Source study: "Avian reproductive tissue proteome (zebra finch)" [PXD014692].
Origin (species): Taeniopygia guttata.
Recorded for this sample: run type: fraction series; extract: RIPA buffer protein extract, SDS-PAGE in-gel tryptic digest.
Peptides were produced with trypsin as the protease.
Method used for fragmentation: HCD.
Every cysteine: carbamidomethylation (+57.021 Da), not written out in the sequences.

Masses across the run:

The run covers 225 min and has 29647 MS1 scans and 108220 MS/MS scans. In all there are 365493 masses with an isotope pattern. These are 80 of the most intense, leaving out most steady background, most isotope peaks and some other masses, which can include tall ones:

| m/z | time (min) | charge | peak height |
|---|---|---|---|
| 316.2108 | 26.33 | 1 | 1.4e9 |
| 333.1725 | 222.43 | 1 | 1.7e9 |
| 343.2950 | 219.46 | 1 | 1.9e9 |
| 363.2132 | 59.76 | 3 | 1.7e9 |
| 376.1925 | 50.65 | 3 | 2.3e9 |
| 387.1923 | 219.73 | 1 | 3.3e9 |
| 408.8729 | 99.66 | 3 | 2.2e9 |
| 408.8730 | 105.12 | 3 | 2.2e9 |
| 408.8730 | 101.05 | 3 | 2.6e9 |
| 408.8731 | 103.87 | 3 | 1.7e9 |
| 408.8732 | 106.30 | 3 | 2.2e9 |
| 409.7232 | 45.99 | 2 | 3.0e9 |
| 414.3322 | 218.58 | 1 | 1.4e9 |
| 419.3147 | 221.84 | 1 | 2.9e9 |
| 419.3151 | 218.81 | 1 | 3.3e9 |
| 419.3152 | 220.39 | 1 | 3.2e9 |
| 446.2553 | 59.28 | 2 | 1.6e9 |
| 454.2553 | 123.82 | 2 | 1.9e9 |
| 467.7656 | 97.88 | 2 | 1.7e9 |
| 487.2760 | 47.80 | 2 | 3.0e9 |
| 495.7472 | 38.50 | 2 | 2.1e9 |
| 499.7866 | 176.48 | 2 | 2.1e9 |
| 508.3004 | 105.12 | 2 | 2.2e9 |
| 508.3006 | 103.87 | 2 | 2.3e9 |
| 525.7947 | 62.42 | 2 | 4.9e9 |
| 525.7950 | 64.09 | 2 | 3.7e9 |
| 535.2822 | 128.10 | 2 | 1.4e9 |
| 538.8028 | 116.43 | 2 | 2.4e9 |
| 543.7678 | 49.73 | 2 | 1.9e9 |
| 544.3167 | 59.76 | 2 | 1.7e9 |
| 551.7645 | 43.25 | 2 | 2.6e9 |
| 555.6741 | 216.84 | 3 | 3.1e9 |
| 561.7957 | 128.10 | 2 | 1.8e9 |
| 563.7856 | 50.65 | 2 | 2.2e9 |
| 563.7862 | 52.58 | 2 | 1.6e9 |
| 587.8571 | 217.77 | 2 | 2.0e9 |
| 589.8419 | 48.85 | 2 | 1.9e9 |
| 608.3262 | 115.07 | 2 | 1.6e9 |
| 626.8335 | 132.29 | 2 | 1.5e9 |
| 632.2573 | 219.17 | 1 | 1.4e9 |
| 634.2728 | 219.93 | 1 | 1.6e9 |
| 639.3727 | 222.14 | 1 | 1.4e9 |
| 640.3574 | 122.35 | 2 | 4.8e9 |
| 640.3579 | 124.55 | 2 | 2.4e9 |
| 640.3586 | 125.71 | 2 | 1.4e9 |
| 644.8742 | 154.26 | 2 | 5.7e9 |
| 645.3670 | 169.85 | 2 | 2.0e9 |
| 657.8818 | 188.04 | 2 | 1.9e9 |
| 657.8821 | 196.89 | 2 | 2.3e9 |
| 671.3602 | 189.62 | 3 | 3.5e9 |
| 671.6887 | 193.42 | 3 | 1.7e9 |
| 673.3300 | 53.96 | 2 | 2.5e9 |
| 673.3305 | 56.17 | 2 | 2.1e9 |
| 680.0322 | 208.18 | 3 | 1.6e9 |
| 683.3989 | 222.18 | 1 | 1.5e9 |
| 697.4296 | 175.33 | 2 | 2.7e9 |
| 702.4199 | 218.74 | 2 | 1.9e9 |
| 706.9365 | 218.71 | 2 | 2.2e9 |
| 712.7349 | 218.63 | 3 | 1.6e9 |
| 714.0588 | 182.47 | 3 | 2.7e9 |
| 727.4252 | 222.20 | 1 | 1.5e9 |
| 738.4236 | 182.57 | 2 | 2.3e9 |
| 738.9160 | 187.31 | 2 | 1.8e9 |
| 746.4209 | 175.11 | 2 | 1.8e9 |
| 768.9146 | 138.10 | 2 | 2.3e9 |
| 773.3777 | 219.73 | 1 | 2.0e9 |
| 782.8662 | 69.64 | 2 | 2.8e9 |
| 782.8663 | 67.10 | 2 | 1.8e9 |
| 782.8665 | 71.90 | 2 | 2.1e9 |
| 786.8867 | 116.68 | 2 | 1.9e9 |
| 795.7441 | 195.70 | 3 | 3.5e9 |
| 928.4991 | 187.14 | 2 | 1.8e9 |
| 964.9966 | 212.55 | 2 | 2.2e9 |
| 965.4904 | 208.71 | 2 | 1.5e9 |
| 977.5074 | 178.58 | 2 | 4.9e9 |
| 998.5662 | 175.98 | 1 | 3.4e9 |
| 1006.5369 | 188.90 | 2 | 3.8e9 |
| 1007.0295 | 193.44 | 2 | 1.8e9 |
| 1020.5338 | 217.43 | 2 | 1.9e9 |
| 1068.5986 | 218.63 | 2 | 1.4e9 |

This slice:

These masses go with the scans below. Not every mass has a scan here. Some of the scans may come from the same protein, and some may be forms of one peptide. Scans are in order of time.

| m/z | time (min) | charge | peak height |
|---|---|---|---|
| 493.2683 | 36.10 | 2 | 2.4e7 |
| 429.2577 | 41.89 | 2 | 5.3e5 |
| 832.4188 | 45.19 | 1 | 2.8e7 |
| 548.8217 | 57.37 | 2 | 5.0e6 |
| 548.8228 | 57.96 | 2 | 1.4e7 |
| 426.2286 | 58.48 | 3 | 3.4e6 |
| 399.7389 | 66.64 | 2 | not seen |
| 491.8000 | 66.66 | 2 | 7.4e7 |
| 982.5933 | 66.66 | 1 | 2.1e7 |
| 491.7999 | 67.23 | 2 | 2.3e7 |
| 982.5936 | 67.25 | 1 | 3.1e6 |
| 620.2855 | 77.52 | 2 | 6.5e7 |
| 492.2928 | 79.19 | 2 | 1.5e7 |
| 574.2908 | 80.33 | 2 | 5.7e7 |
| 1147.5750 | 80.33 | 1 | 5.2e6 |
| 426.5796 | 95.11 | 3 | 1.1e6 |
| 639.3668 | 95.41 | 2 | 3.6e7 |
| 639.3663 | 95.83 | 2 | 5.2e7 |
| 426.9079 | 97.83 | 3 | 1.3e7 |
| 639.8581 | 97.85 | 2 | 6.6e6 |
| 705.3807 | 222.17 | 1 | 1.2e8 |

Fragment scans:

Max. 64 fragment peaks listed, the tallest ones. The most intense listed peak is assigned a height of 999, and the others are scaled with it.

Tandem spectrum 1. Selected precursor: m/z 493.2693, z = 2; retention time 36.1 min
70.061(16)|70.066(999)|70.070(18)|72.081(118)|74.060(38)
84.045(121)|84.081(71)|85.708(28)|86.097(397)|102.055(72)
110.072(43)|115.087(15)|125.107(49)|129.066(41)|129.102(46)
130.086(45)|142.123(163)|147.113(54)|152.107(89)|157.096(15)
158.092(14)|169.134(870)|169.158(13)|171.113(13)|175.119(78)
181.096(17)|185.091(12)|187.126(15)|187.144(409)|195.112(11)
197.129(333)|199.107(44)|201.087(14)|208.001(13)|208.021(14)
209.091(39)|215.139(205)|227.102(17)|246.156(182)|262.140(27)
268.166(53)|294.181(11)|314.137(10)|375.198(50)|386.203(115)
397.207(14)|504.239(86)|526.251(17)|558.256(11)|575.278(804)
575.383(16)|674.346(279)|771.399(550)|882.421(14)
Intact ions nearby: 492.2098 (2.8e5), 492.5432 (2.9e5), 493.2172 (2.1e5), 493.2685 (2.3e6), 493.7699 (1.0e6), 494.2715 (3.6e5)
Possible sequences: {"LTPVAEEAR": "secure, 99%"}
Source protein: Apolipoprotein A-I (APOA1, B5G356)
Fragment matches: 70.066: imm P | 575.278: y5 | 771.399: y7 | 187.144: a2 | 86.097: imm L/I | 197.129: b2-H2O | 674.346: y6 | 215.139: b2 | 246.156: y2 | 84.045: imm E-H2O | 72.081: imm V | 386.203: y7(2+) | 504.239: y4 | 175.119: y1 | 102.055: imm E | 268.166: int(PVA) | 375.198: y3 | 199.107: int(TP) | 74.060: imm T | 526.251: int(PVAEE) | 181.096: int(TP-H2O) | 201.087: int(AE) | 158.092: y1-NH3 | 397.207: int(PVAE) | 171.113: int(VA) | 558.256: y5-NH3 | 294.181: b3-H2O

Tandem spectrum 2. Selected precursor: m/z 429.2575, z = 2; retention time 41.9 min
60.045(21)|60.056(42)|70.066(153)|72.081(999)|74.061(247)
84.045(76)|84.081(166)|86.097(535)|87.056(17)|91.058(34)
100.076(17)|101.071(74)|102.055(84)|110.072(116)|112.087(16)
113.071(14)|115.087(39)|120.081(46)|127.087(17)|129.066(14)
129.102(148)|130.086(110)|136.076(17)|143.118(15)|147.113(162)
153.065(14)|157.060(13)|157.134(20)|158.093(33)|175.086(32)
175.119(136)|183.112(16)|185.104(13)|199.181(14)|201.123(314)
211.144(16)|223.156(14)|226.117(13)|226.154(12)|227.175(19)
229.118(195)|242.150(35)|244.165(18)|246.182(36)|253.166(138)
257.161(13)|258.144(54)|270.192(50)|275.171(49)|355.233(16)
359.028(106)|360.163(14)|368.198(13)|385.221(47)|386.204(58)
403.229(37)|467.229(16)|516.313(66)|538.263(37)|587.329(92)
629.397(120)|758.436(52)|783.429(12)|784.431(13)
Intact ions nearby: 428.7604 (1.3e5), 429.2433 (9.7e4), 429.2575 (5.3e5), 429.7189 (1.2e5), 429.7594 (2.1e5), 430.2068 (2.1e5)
Possible sequences: {"VELLQQK": "secure, 99%"}
Source protein: Apolipoprotein A-I (APOA1, B5G356)
Fragment matches: 72.081: imm V | 86.097: imm L/I | 201.123: a2 | 229.118: b2 | 84.081: imm K-NH3 | 147.113: y1 | 129.102: y1-H2O | 629.397: y5 | 130.086: y1-NH3 | 102.055: imm E | 84.045: imm E-H2O | 101.071: imm Q | 516.313: y4 | 386.204: y3-NH3 | 258.144: y2-NH3 | 758.436: y6 | 275.171: y2 | 385.221: y3-H2O | 403.229: y3 | 242.150: int(LQ) | 227.175: int(LL) | 355.233: int(LLQ) | 199.181: int(LL-CO) | 257.161: y2-H2O

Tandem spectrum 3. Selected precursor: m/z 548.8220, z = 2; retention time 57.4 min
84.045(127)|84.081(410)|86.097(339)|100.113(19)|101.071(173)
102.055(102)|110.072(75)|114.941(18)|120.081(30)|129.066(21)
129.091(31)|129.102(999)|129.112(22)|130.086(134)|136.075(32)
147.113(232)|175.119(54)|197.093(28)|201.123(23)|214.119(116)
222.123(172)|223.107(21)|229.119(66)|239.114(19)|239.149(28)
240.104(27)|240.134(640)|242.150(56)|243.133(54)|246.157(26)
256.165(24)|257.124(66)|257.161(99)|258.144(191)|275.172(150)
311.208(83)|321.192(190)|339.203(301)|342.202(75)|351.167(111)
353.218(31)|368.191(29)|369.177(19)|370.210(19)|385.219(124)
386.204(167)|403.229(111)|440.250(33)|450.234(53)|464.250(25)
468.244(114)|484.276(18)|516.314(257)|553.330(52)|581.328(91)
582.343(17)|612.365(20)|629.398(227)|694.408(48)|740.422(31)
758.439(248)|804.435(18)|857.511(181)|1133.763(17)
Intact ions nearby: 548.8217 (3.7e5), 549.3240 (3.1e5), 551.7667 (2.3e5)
Compared with scan 2, the neutral mass is about 239.13 Da heavier. Recurring here: that scan's y1, y2, y3, y4, y5 and y6. Shifted by that mass: that scan's b2 to 468.244 (b4 here).
Possible sequences: {"[Gln->pyro-Glu]-QKVELLQQK": "secure, 99%"}
Source protein: Apolipoprotein A-I (APOA1, B5G356)
Fragment matches: 129.102: y1-H2O | 240.134: b2 | 84.081: imm K-NH3 | 86.097: imm L/I | 339.203: b3 | 516.314: y4 | 758.439: y6 | 147.113: y1 | 629.398: y5 | 258.144: y2-NH3 | 321.192: b3-H2O | 857.511: y7 | 101.071: imm Q | 222.123: b2-H2O | 386.204: y3-NH3 | 275.172: y2 | 130.086: y1-NH3 | 84.045: a1 | 385.219: y3-H2O | 468.244: b4 | 403.229: y3 | 102.055: imm E | 257.161: y2-H2O | 581.328: b5 | 311.208: a3 | 342.202: int(VEL) | 257.124: int(QQ) | 229.119: int(VE) | 242.150: int(LQ) | 243.133: int(EL) | 450.234: b4-H2O | 553.330: a5 | 694.408: b6 | 440.250: a4 | 740.422: y6-H2O | 201.123: int(VE-CO) | 223.107: b2-NH3 | 612.365: y5-NH3 | 370.210: int(LQQ) | 484.276: int(ELLQ)

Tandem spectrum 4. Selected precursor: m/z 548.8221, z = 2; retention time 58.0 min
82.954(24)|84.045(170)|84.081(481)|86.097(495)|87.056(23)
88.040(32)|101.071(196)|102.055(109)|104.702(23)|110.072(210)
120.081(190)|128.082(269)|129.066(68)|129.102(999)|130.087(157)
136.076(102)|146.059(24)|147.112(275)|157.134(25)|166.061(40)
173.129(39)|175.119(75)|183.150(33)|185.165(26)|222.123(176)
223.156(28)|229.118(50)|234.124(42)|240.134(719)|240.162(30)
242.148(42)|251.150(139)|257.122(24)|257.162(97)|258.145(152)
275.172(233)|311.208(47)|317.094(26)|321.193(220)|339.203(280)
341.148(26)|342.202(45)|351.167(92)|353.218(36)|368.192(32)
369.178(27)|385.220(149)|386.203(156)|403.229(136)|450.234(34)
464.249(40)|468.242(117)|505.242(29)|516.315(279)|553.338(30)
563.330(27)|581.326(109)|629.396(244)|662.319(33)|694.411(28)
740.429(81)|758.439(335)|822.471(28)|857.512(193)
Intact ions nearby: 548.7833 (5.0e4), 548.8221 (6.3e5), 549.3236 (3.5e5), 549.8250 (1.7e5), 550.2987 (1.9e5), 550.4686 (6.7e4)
Same precursor as scan 3. Shared peaks include scan 3's b6, y1, y2, y3, y4, y5, y6 and y7.
Possible sequences: {"[Gln->pyro-Glu]-QKVELLQQK": "secure, 99%"}
Source protein: Apolipoprotein A-I (APOA1, B5G356)
Fragment matches: 129.102: y1-H2O | 240.134: b2 | 86.097: imm L/I | 84.081: imm K-NH3 | 758.439: y6 | 339.203: b3 | 516.315: y4 | 147.112: y1 | 629.396: y5 | 275.172: y2 | 321.193: b3-H2O | 101.071: imm Q | 857.512: y7 | 222.123: b2-H2O | 84.045: a1 | 130.087: y1-NH3 | 386.203: y3-NH3 | 258.145: y2-NH3 | 385.220: y3-H2O | 403.229: y3 | 468.242: b4 | 581.326: b5 | 102.055: imm E | 257.162: y2-H2O | 740.429: y6-H2O | 229.118: int(VE) | 311.208: a3 | 342.202: int(VEL) | 242.148: int(LQ) | 450.234: b4-H2O | 694.411: b6 | 822.471: b7 | 257.122: int(QQ)

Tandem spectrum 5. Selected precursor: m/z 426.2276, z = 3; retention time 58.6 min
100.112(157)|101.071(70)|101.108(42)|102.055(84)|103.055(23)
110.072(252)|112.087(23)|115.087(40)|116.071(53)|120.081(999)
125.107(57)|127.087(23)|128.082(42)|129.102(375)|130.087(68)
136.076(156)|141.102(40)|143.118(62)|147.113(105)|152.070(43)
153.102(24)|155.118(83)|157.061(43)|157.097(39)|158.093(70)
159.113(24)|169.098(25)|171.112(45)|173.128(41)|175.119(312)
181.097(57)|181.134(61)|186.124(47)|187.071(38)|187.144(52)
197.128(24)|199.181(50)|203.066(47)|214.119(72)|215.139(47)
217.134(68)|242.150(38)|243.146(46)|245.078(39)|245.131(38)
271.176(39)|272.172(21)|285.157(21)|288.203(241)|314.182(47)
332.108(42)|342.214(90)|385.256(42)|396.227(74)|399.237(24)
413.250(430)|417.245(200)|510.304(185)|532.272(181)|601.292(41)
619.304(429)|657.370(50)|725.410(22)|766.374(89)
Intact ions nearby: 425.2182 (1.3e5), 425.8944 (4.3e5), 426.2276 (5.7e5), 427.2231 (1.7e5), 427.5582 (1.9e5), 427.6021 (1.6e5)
Possible sequences: {"KNVAPFSDELR selected as M+1": "secure, 99%"}
Source protein: Apolipoprotein A-I (APOA1, B5G356)
Fragment matches: 120.081: imm F | 413.250: b4 | 619.304: y5 | 175.119: y1 | 288.203: y2 | 417.245: y3 | 510.304: b5 | 532.272: y4 | 342.214: b3 | 766.374: y6 | 102.055: imm E | 396.227: b4-NH3 | 214.119: int(NV) | 158.093: y1-NH3 | 217.134: int(PF-CO) | 143.118: int(VA-CO) | 657.370: b6 | 186.124: int(NV-CO) | 203.066: int(SD) | 243.146: b2 | 171.112: int(VA) | 101.108: a1 | 332.108: int(SDE) | 385.256: a4 | 601.292: y5-H2O | 141.102: int(AP-CO) | 245.078: int(DE) | 271.176: y2-NH3 | 245.131: int(PF) | 169.098: int(AP) | 399.237: y3-H2O | 112.087: imm R-NH3 | 285.157: int(NVA)

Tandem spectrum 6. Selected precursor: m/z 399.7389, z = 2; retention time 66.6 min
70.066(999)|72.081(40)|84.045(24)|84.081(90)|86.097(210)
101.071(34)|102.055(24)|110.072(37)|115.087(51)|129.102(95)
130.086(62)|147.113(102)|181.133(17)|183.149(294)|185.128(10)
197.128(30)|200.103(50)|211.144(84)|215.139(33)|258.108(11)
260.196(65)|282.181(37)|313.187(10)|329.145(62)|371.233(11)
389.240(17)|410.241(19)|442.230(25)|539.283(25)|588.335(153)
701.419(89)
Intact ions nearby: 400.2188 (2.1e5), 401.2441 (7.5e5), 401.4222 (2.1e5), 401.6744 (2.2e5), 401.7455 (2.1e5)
Possible sequences: {"PLAQELK": "secure, 99%"}
Source protein: Apolipoprotein A-I (APOA1, B5G356)
Fragment matches: 70.066: imm P | 183.149: a2 | 86.097: imm L/I | 588.335: y5 | 147.113: y1 | 129.102: y1-H2O | 84.081: imm K-NH3 | 701.419: y6 | 211.144: b2 | 260.196: y2 | 329.145: int(AQE) | 130.086: y1-NH3 | 200.103: int(AQ) | 282.181: b3 | 101.071: imm Q | 539.283: b5 | 442.230: int(LAQE) | 102.055: imm E | 84.045: imm E-H2O | 410.241: b4 | 389.240: y3 | 371.233: y3-H2O | 258.108: int(QE) | 313.187: int(LAQ) | 185.128: int(LA)

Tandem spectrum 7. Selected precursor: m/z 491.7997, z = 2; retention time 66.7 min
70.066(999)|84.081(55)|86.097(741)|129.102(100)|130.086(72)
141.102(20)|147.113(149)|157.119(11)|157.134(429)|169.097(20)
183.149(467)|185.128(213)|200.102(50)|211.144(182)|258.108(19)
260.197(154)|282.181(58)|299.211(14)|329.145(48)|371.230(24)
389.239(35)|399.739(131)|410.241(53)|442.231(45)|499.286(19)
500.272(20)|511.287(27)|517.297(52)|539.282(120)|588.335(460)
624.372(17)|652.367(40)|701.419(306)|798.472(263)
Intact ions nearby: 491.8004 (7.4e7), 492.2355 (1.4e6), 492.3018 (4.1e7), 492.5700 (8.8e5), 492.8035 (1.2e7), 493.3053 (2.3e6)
Relative to scan 6, this peptide measures about 184.12 Da heavier. Shared peaks include that scan's y1, y2, y3, y5 and y6.
Possible sequences: {"LAPLAQELK": "secure, 99%"}
Source protein: Apolipoprotein A-I (APOA1, B5G356)
Fragment matches: 70.066: imm P | 86.097: imm L/I | 183.149: int(PL-CO) | 588.335: y5 | 157.134: a2 | 701.419: y6 | 798.472: y7 | 185.128: b2 | 211.144: int(PL) | 260.197: y2 | 147.113: y1 | 399.739: y7(2+) | 539.282: int(PLAQE) | 129.102: y1-H2O | 130.086: y1-NH3 | 282.181: b3 | 84.081: imm K-NH3 | 410.241: int(PLAQ) | 517.297: y4 | 200.102: int(AQ) | 329.145: int(AQE) | 442.231: int(LAQE) | 652.367: int(PLAQEL) | 389.239: y3 | 371.230: y3-H2O | 500.272: y4-NH3 | 169.097: int(AP) | 141.102: int(AP-CO) | 258.108: int(QE) | 499.286: y4-H2O

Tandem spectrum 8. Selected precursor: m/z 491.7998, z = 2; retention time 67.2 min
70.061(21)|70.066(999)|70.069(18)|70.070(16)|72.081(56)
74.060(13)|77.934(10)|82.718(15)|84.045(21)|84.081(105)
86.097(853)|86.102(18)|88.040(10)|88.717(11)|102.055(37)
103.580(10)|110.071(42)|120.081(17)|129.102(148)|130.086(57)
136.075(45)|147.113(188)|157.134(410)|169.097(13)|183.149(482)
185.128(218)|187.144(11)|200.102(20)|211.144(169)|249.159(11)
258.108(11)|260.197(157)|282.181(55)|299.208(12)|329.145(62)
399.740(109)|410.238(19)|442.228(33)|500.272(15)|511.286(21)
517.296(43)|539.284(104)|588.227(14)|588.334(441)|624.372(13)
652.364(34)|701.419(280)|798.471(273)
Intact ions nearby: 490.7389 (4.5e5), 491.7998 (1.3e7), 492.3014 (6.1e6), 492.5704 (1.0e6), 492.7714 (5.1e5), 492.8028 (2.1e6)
Same precursor as scan 7. The peaks in common include that scan's b3, y1, y2, y4, y5, y6, y7 and y7(2+).
Possible sequences: {"LAPLAQELK": "secure, 99%"}
Source protein: Apolipoprotein A-I (APOA1, B5G356)
Fragment matches: 70.066: imm P | 86.097: imm L/I | 183.149: int(PL-CO) | 588.334: y5 | 157.134: a2 | 701.419: y6 | 798.471: y7 | 185.128: b2 | 147.113: y1 | 211.144: int(PL) | 260.197: y2 | 129.102: y1-H2O | 399.740: y7(2+) | 84.081: imm K-NH3 | 539.284: int(PLAQE) | 329.145: int(AQE) | 130.086: y1-NH3 | 282.181: b3 | 517.296: y4 | 102.055: imm E | 652.364: int(PLAQEL) | 442.228: int(LAQE) | 84.045: imm E-H2O | 200.102: int(AQ) | 410.238: int(PLAQ) | 500.272: y4-NH3 | 169.097: int(AP) | 258.108: int(QE)

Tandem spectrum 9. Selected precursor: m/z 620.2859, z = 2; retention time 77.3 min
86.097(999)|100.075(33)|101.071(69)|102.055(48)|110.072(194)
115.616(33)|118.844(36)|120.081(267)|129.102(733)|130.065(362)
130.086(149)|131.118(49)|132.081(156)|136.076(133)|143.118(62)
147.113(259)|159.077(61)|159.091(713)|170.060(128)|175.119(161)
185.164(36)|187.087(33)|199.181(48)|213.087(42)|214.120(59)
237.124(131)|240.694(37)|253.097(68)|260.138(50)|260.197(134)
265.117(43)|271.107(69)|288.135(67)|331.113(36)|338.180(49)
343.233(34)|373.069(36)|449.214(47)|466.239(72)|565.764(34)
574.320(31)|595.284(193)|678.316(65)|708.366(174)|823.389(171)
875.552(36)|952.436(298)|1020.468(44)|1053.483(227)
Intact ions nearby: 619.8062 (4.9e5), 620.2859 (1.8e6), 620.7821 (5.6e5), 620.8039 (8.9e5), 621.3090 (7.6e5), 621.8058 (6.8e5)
Possible sequences: {"WTEDLEQYR": "secure, 99%"}
Source protein: Apolipoprotein A-I (APOA1, B5G356)
Fragment matches: 86.097: imm L/I | 159.091: imm W | 952.436: y7 | 1053.483: y8 | 595.284: y4 | 708.366: y5 | 823.389: y6 | 175.119: y1 | 136.076: imm Y | 466.239: y3 | 101.071: imm Q | 288.135: b2 | 260.138: a2 | 338.180: y2 | 102.055: imm E | 449.214: y3-NH3

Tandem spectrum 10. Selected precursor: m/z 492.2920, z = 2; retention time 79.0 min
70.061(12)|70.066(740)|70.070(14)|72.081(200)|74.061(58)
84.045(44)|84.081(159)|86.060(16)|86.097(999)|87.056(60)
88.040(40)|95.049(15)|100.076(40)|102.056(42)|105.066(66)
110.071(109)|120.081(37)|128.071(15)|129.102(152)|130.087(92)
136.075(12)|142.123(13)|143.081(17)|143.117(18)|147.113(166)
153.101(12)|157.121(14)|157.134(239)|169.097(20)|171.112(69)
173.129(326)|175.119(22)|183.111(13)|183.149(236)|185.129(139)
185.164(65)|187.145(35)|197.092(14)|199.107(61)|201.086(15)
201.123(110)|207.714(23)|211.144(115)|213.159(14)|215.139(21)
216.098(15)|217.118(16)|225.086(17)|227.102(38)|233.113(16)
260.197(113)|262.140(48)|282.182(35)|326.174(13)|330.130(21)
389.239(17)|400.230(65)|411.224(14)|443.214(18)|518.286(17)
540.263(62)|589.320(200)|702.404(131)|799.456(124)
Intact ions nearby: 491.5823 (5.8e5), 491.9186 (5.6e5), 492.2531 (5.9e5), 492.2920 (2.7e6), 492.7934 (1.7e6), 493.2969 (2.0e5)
Against scan 8, this peptide measures about 0.98 Da heavier. The peaks in common include scan 8's b2, b3, y1 and y2. Moved by the same mass, divided by the ion's charge: scan 8's y4 to 518.286, y5 to 589.320, y6 to 702.404, y7 to 799.456, y7(2+) to 400.230.
Possible sequences: {"LAPLAQ[Deamidated]ELK": "secure, 99%"}
Source protein: Apolipoprotein A-I (APOA1, B5G356)
Fragment matches: 86.097: imm L/I | 70.066: imm P | 157.134: a2 | 183.149: int(PL-CO) | 589.320: y5 | 147.113: y1 | 84.081: imm K-NH3 | 129.102: y1-H2O | 185.129: b2 | 702.404: y6 | 799.456: y7 | 211.144: int(PL) | 260.197: y2 | 130.087: y1-NH3 | 400.230: y7(2+) | 540.263: int(PLAQ[Deamidated]E) | 84.045: imm E-H2O | 102.056: imm E | 282.182: b3 | 330.130: int(AQ[Deamidated]E) | 169.097: int(AP) | 443.214: int(LAQ[Deamidated]E) | 518.286: y4 | 389.239: y3 | 201.086: int(AQ[Deamidated]) | 411.224: int(PLAQ[Deamidated])

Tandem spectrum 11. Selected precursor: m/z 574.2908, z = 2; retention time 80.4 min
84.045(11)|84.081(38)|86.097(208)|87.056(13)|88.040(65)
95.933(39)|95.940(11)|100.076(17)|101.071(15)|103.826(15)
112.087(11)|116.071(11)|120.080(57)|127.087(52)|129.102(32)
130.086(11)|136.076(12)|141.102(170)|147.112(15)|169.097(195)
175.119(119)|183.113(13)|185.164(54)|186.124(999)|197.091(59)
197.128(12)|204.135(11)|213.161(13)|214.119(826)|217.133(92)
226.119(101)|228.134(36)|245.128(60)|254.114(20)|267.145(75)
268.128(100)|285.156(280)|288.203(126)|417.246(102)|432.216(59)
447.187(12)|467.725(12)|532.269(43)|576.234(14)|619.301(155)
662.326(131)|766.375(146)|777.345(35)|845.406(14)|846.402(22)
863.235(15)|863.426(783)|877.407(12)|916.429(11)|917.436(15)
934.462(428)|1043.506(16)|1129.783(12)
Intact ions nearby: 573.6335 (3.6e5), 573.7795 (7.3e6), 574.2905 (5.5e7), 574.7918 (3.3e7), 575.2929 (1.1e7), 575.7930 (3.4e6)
Possible sequences: {"NVAPFSDELR": "secure, 99%"}
Source protein: Apolipoprotein A-I (APOA1, B5G356)
Fragment matches: 186.124: a2 | 214.119: b2 | 863.426: y7 | 934.462: y8 | 285.156: b3 | 86.097: imm L/I | 169.097: int(AP) | 141.102: int(AP-CO) | 619.301: y5 | 766.375: y6 | 288.203: y2 | 175.119: y1 | 417.246: y3 | 268.128: b3-NH3 | 217.133: int(PF-CO) | 267.145: b3-H2O | 88.040: imm D | 245.128: int(PF) | 432.216: y7(2+) | 197.091: b2-NH3 | 120.080: imm F | 532.269: y4 | 846.402: y7-NH3 | 917.436: y8-NH3 | 576.234: int(PFSDE) | 87.056: a1 | 447.187: int(PFSD) | 112.087: imm R-NH3 | 84.045: imm E-H2O

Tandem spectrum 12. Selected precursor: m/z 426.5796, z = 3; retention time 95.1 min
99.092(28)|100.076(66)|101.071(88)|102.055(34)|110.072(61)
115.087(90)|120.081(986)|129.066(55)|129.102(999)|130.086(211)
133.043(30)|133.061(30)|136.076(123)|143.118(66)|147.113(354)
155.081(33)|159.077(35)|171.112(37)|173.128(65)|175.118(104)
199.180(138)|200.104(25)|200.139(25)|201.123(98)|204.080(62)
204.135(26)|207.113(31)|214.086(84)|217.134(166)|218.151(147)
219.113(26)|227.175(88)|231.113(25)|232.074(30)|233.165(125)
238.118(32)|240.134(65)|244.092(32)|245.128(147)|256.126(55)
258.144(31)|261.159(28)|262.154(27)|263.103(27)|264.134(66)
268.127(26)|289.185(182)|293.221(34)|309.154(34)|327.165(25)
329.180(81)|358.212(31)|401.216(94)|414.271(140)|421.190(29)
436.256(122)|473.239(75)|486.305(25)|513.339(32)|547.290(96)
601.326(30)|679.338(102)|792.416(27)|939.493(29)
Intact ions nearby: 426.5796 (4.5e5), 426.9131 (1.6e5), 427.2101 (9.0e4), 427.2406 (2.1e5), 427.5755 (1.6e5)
Possible sequences: {"IKPFLDQFAAK": "secure, 99%"}
Source protein: Apolipoprotein A-I (APOA1, B5G356)
Fragment matches: 129.102: y1-H2O | 120.081: imm F | 147.113: y1 | 130.086: y1-NH3 | 289.185: y3 | 218.151: y2 | 436.256: y4 | 679.338: y6 | 201.123: y2-NH3 | 547.290: y5-NH3 | 101.071: imm Q | 473.239: int(PFLD) | 358.212: int(PFL) | 939.493: y8 | 792.416: y7 | 486.305: b4 | 200.139: y2-H2O

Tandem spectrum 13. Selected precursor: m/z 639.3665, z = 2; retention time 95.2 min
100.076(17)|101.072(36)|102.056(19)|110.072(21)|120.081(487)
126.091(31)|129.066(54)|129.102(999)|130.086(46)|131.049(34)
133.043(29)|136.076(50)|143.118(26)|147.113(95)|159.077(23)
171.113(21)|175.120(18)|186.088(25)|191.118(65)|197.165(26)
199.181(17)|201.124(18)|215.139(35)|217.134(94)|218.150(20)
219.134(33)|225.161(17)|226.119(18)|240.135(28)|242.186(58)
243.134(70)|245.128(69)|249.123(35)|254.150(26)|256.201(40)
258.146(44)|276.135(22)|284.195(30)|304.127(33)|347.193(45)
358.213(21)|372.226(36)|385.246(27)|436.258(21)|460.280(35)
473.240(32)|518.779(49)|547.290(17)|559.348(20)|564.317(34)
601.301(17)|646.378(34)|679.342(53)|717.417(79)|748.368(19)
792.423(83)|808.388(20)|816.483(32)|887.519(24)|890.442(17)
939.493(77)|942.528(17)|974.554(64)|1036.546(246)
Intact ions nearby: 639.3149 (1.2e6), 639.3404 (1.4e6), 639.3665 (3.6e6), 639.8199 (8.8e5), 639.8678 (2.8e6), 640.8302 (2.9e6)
The same neutral mass as scan 12, in a different charge state and at about the same time. Recurring here: that scan's y1, y2, y4, y6, y7 and y8.
Possible sequences: {"IKPFLDQFAAK": "secure, 99%"}
Source protein: Apolipoprotein A-I (APOA1, B5G356)
Fragment matches: 129.102: y1-H2O | 120.081: imm F | 1036.546: y9 | 147.113: y1 | 792.423: y7 | 939.493: y8 | 242.186: b2 | 679.342: y6 | 518.779: y9(2+) | 130.086: y1-NH3 | 101.072: imm Q | 564.317: y5 | 473.240: int(PFLD) | 436.258: y4 | 358.213: int(PFL) | 218.150: y2 | 748.368: int(PFLDQF) | 201.124: y2-NH3 | 225.161: b2-NH3 | 601.301: int(PFLDQ) | 547.290: y5-NH3

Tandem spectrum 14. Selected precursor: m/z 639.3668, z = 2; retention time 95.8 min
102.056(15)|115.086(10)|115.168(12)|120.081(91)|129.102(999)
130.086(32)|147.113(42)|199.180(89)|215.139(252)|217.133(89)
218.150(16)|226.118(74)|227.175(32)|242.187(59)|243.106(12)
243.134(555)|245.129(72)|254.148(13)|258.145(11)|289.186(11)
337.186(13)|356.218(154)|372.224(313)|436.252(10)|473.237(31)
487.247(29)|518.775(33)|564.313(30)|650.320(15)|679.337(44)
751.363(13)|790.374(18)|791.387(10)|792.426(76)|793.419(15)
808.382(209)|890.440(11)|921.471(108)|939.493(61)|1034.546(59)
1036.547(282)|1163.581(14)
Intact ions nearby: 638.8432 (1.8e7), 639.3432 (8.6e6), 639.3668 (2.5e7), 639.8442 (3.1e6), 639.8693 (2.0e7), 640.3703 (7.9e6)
Same precursor as scan 13. Shared peaks include that scan's y2, y4, y5, y6, y7, y8, y9 and y9(2+).
Possible sequences: {"IKPFLDQFAAK": "secure, 99%"}
Source protein: Apolipoprotein A-I (APOA1, B5G356)
Fragment matches: 129.102: y1-H2O | 1036.547: y9 | 921.471: y8-H2O | 120.081: imm F | 792.426: y7 | 939.493: y8 | 242.187: b2 | 679.337: y6 | 147.113: y1 | 518.775: y9(2+) | 130.086: y1-NH3 | 473.237: int(PFLD) | 564.313: y5 | 218.150: y2 | 289.186: y3 | 436.252: y4
Probably mixed in: IELLGTYDPQK/2 at m/z 638.84, with 243.134: b2 | 356.218: b3 | 372.224: y3 | 487.247: y4 | 751.363: y6 | 808.382: y7 | 1034.546: y9

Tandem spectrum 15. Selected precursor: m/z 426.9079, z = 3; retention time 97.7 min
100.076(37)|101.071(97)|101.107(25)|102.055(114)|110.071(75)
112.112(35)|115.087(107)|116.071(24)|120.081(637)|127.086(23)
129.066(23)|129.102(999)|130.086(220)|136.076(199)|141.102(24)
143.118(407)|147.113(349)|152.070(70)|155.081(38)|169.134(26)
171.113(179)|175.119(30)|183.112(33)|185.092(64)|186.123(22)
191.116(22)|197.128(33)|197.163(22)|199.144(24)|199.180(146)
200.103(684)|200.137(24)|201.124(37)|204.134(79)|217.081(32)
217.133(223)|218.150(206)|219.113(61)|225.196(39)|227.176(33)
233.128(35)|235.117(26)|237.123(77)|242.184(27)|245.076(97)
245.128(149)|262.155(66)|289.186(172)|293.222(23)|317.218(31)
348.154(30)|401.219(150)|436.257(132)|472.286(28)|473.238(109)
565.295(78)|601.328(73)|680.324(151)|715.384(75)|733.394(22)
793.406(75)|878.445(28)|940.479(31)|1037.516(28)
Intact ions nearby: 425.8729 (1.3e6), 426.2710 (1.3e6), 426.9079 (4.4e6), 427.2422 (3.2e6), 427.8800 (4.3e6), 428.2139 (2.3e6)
Compared with scan 14, the neutral mass is about 0.98 Da heavier. The peaks in common include scan 14's b2, y1, y2, y3 and y4. Moved by the same mass: scan 14's y5 to 565.295, y6 to 680.324, y7 to 793.406, y8 to 940.479, y9 to 1037.516.
Possible sequences: {"IKPFLDQ[Deamidated]FAAK": "secure, 99%"}
Source protein: Apolipoprotein A-I (APOA1, B5G356)
Fragment matches: 129.102: y1-H2O | 120.081: imm F | 147.113: y1 | 130.086: y1-NH3 | 218.150: y2 | 289.186: y3 | 680.324: y6 | 436.257: y4 | 473.238: int(PFLD) | 565.295: y5 | 793.406: y7 | 201.124: y2-NH3 | 940.479: y8 | 348.154: int(Q[Deamidated]FA) | 1037.516: y9 | 242.184: b2 | 101.107: imm K | 200.137: y2-H2O

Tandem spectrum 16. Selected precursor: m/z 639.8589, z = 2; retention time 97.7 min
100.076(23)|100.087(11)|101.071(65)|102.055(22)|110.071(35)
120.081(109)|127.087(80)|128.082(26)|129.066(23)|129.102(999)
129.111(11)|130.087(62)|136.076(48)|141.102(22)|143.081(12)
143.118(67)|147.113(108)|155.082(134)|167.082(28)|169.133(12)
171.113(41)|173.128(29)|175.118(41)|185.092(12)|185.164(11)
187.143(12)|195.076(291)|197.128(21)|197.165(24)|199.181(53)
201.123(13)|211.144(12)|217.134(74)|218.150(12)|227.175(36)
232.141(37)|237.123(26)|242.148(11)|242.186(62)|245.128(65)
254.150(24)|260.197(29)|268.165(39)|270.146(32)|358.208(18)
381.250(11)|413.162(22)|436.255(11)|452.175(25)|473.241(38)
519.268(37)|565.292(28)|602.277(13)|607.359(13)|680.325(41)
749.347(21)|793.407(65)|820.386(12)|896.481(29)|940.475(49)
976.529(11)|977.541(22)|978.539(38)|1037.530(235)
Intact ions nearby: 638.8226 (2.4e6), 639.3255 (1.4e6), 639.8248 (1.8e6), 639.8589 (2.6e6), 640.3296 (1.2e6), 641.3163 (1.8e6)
The same neutral mass as scan 15, in a different charge state and at about the same time. Recurring here: that scan's y1, y2, y4, y5, y6, y7, y8 and y9.
Possible sequences: {"IKPFLDQ[Deamidated]FAAK": "secure, 99%"}
Source protein: Apolipoprotein A-I (APOA1, B5G356)
Fragment matches: 129.102: y1-H2O | 1037.530: y9 | 120.081: imm F | 147.113: y1 | 793.407: y7 | 130.087: y1-NH3 | 242.186: b2 | 940.475: y8 | 680.325: y6 | 473.241: int(PFLD) | 519.268: y9(2+) | 565.292: y5 | 749.347: int(PFLDQ[Deamidated]F) | 201.123: y2-NH3 | 218.150: y2 | 436.255: y4

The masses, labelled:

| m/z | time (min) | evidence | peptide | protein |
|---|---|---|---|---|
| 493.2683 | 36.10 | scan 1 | LTPVAEEAR | APOA1 |
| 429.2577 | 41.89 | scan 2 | VELLQQK | APOA1 |
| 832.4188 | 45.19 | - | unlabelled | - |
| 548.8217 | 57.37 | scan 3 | [Gln->pyro-Glu]-QKVELLQQK | APOA1 |
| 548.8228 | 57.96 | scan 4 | [Gln->pyro-Glu]-QKVELLQQK | APOA1 |
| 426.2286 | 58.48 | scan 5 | KNVAPFSDELR selected as M+1 | APOA1 |
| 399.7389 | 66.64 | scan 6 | PLAQELK | APOA1 |
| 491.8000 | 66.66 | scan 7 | LAPLAQELK | APOA1 |
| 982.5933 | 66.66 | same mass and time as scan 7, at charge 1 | LAPLAQELK | APOA1 |
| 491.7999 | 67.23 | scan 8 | LAPLAQELK | APOA1 |
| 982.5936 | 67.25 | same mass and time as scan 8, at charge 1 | LAPLAQELK | APOA1 |
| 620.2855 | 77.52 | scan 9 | WTEDLEQYR | APOA1 |
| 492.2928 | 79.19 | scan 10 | LAPLAQ[Deamidated]ELK | APOA1 |
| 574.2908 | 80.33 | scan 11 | NVAPFSDELR | APOA1 |
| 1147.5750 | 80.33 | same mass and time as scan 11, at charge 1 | NVAPFSDELR | APOA1 |
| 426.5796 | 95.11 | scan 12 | IKPFLDQFAAK | APOA1 |
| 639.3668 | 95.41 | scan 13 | IKPFLDQFAAK | APOA1 |
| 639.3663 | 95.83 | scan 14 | IKPFLDQFAAK | APOA1 |
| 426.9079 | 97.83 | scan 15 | IKPFLDQ[Deamidated]FAAK | APOA1 |
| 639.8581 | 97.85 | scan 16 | IKPFLDQ[Deamidated]FAAK | APOA1 |
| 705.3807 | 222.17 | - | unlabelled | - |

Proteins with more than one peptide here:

- Scans 1, 2, 3, 4, 5, 6, 7, 8, 9, 10, 11, 12, 13, 14, 15 and 16: 9 peptides of Apolipoprotein A-I (APOA1, B5G356). These scans cover residues 120-139, 142-150, 155-172 and 184-194 of its 264 residues.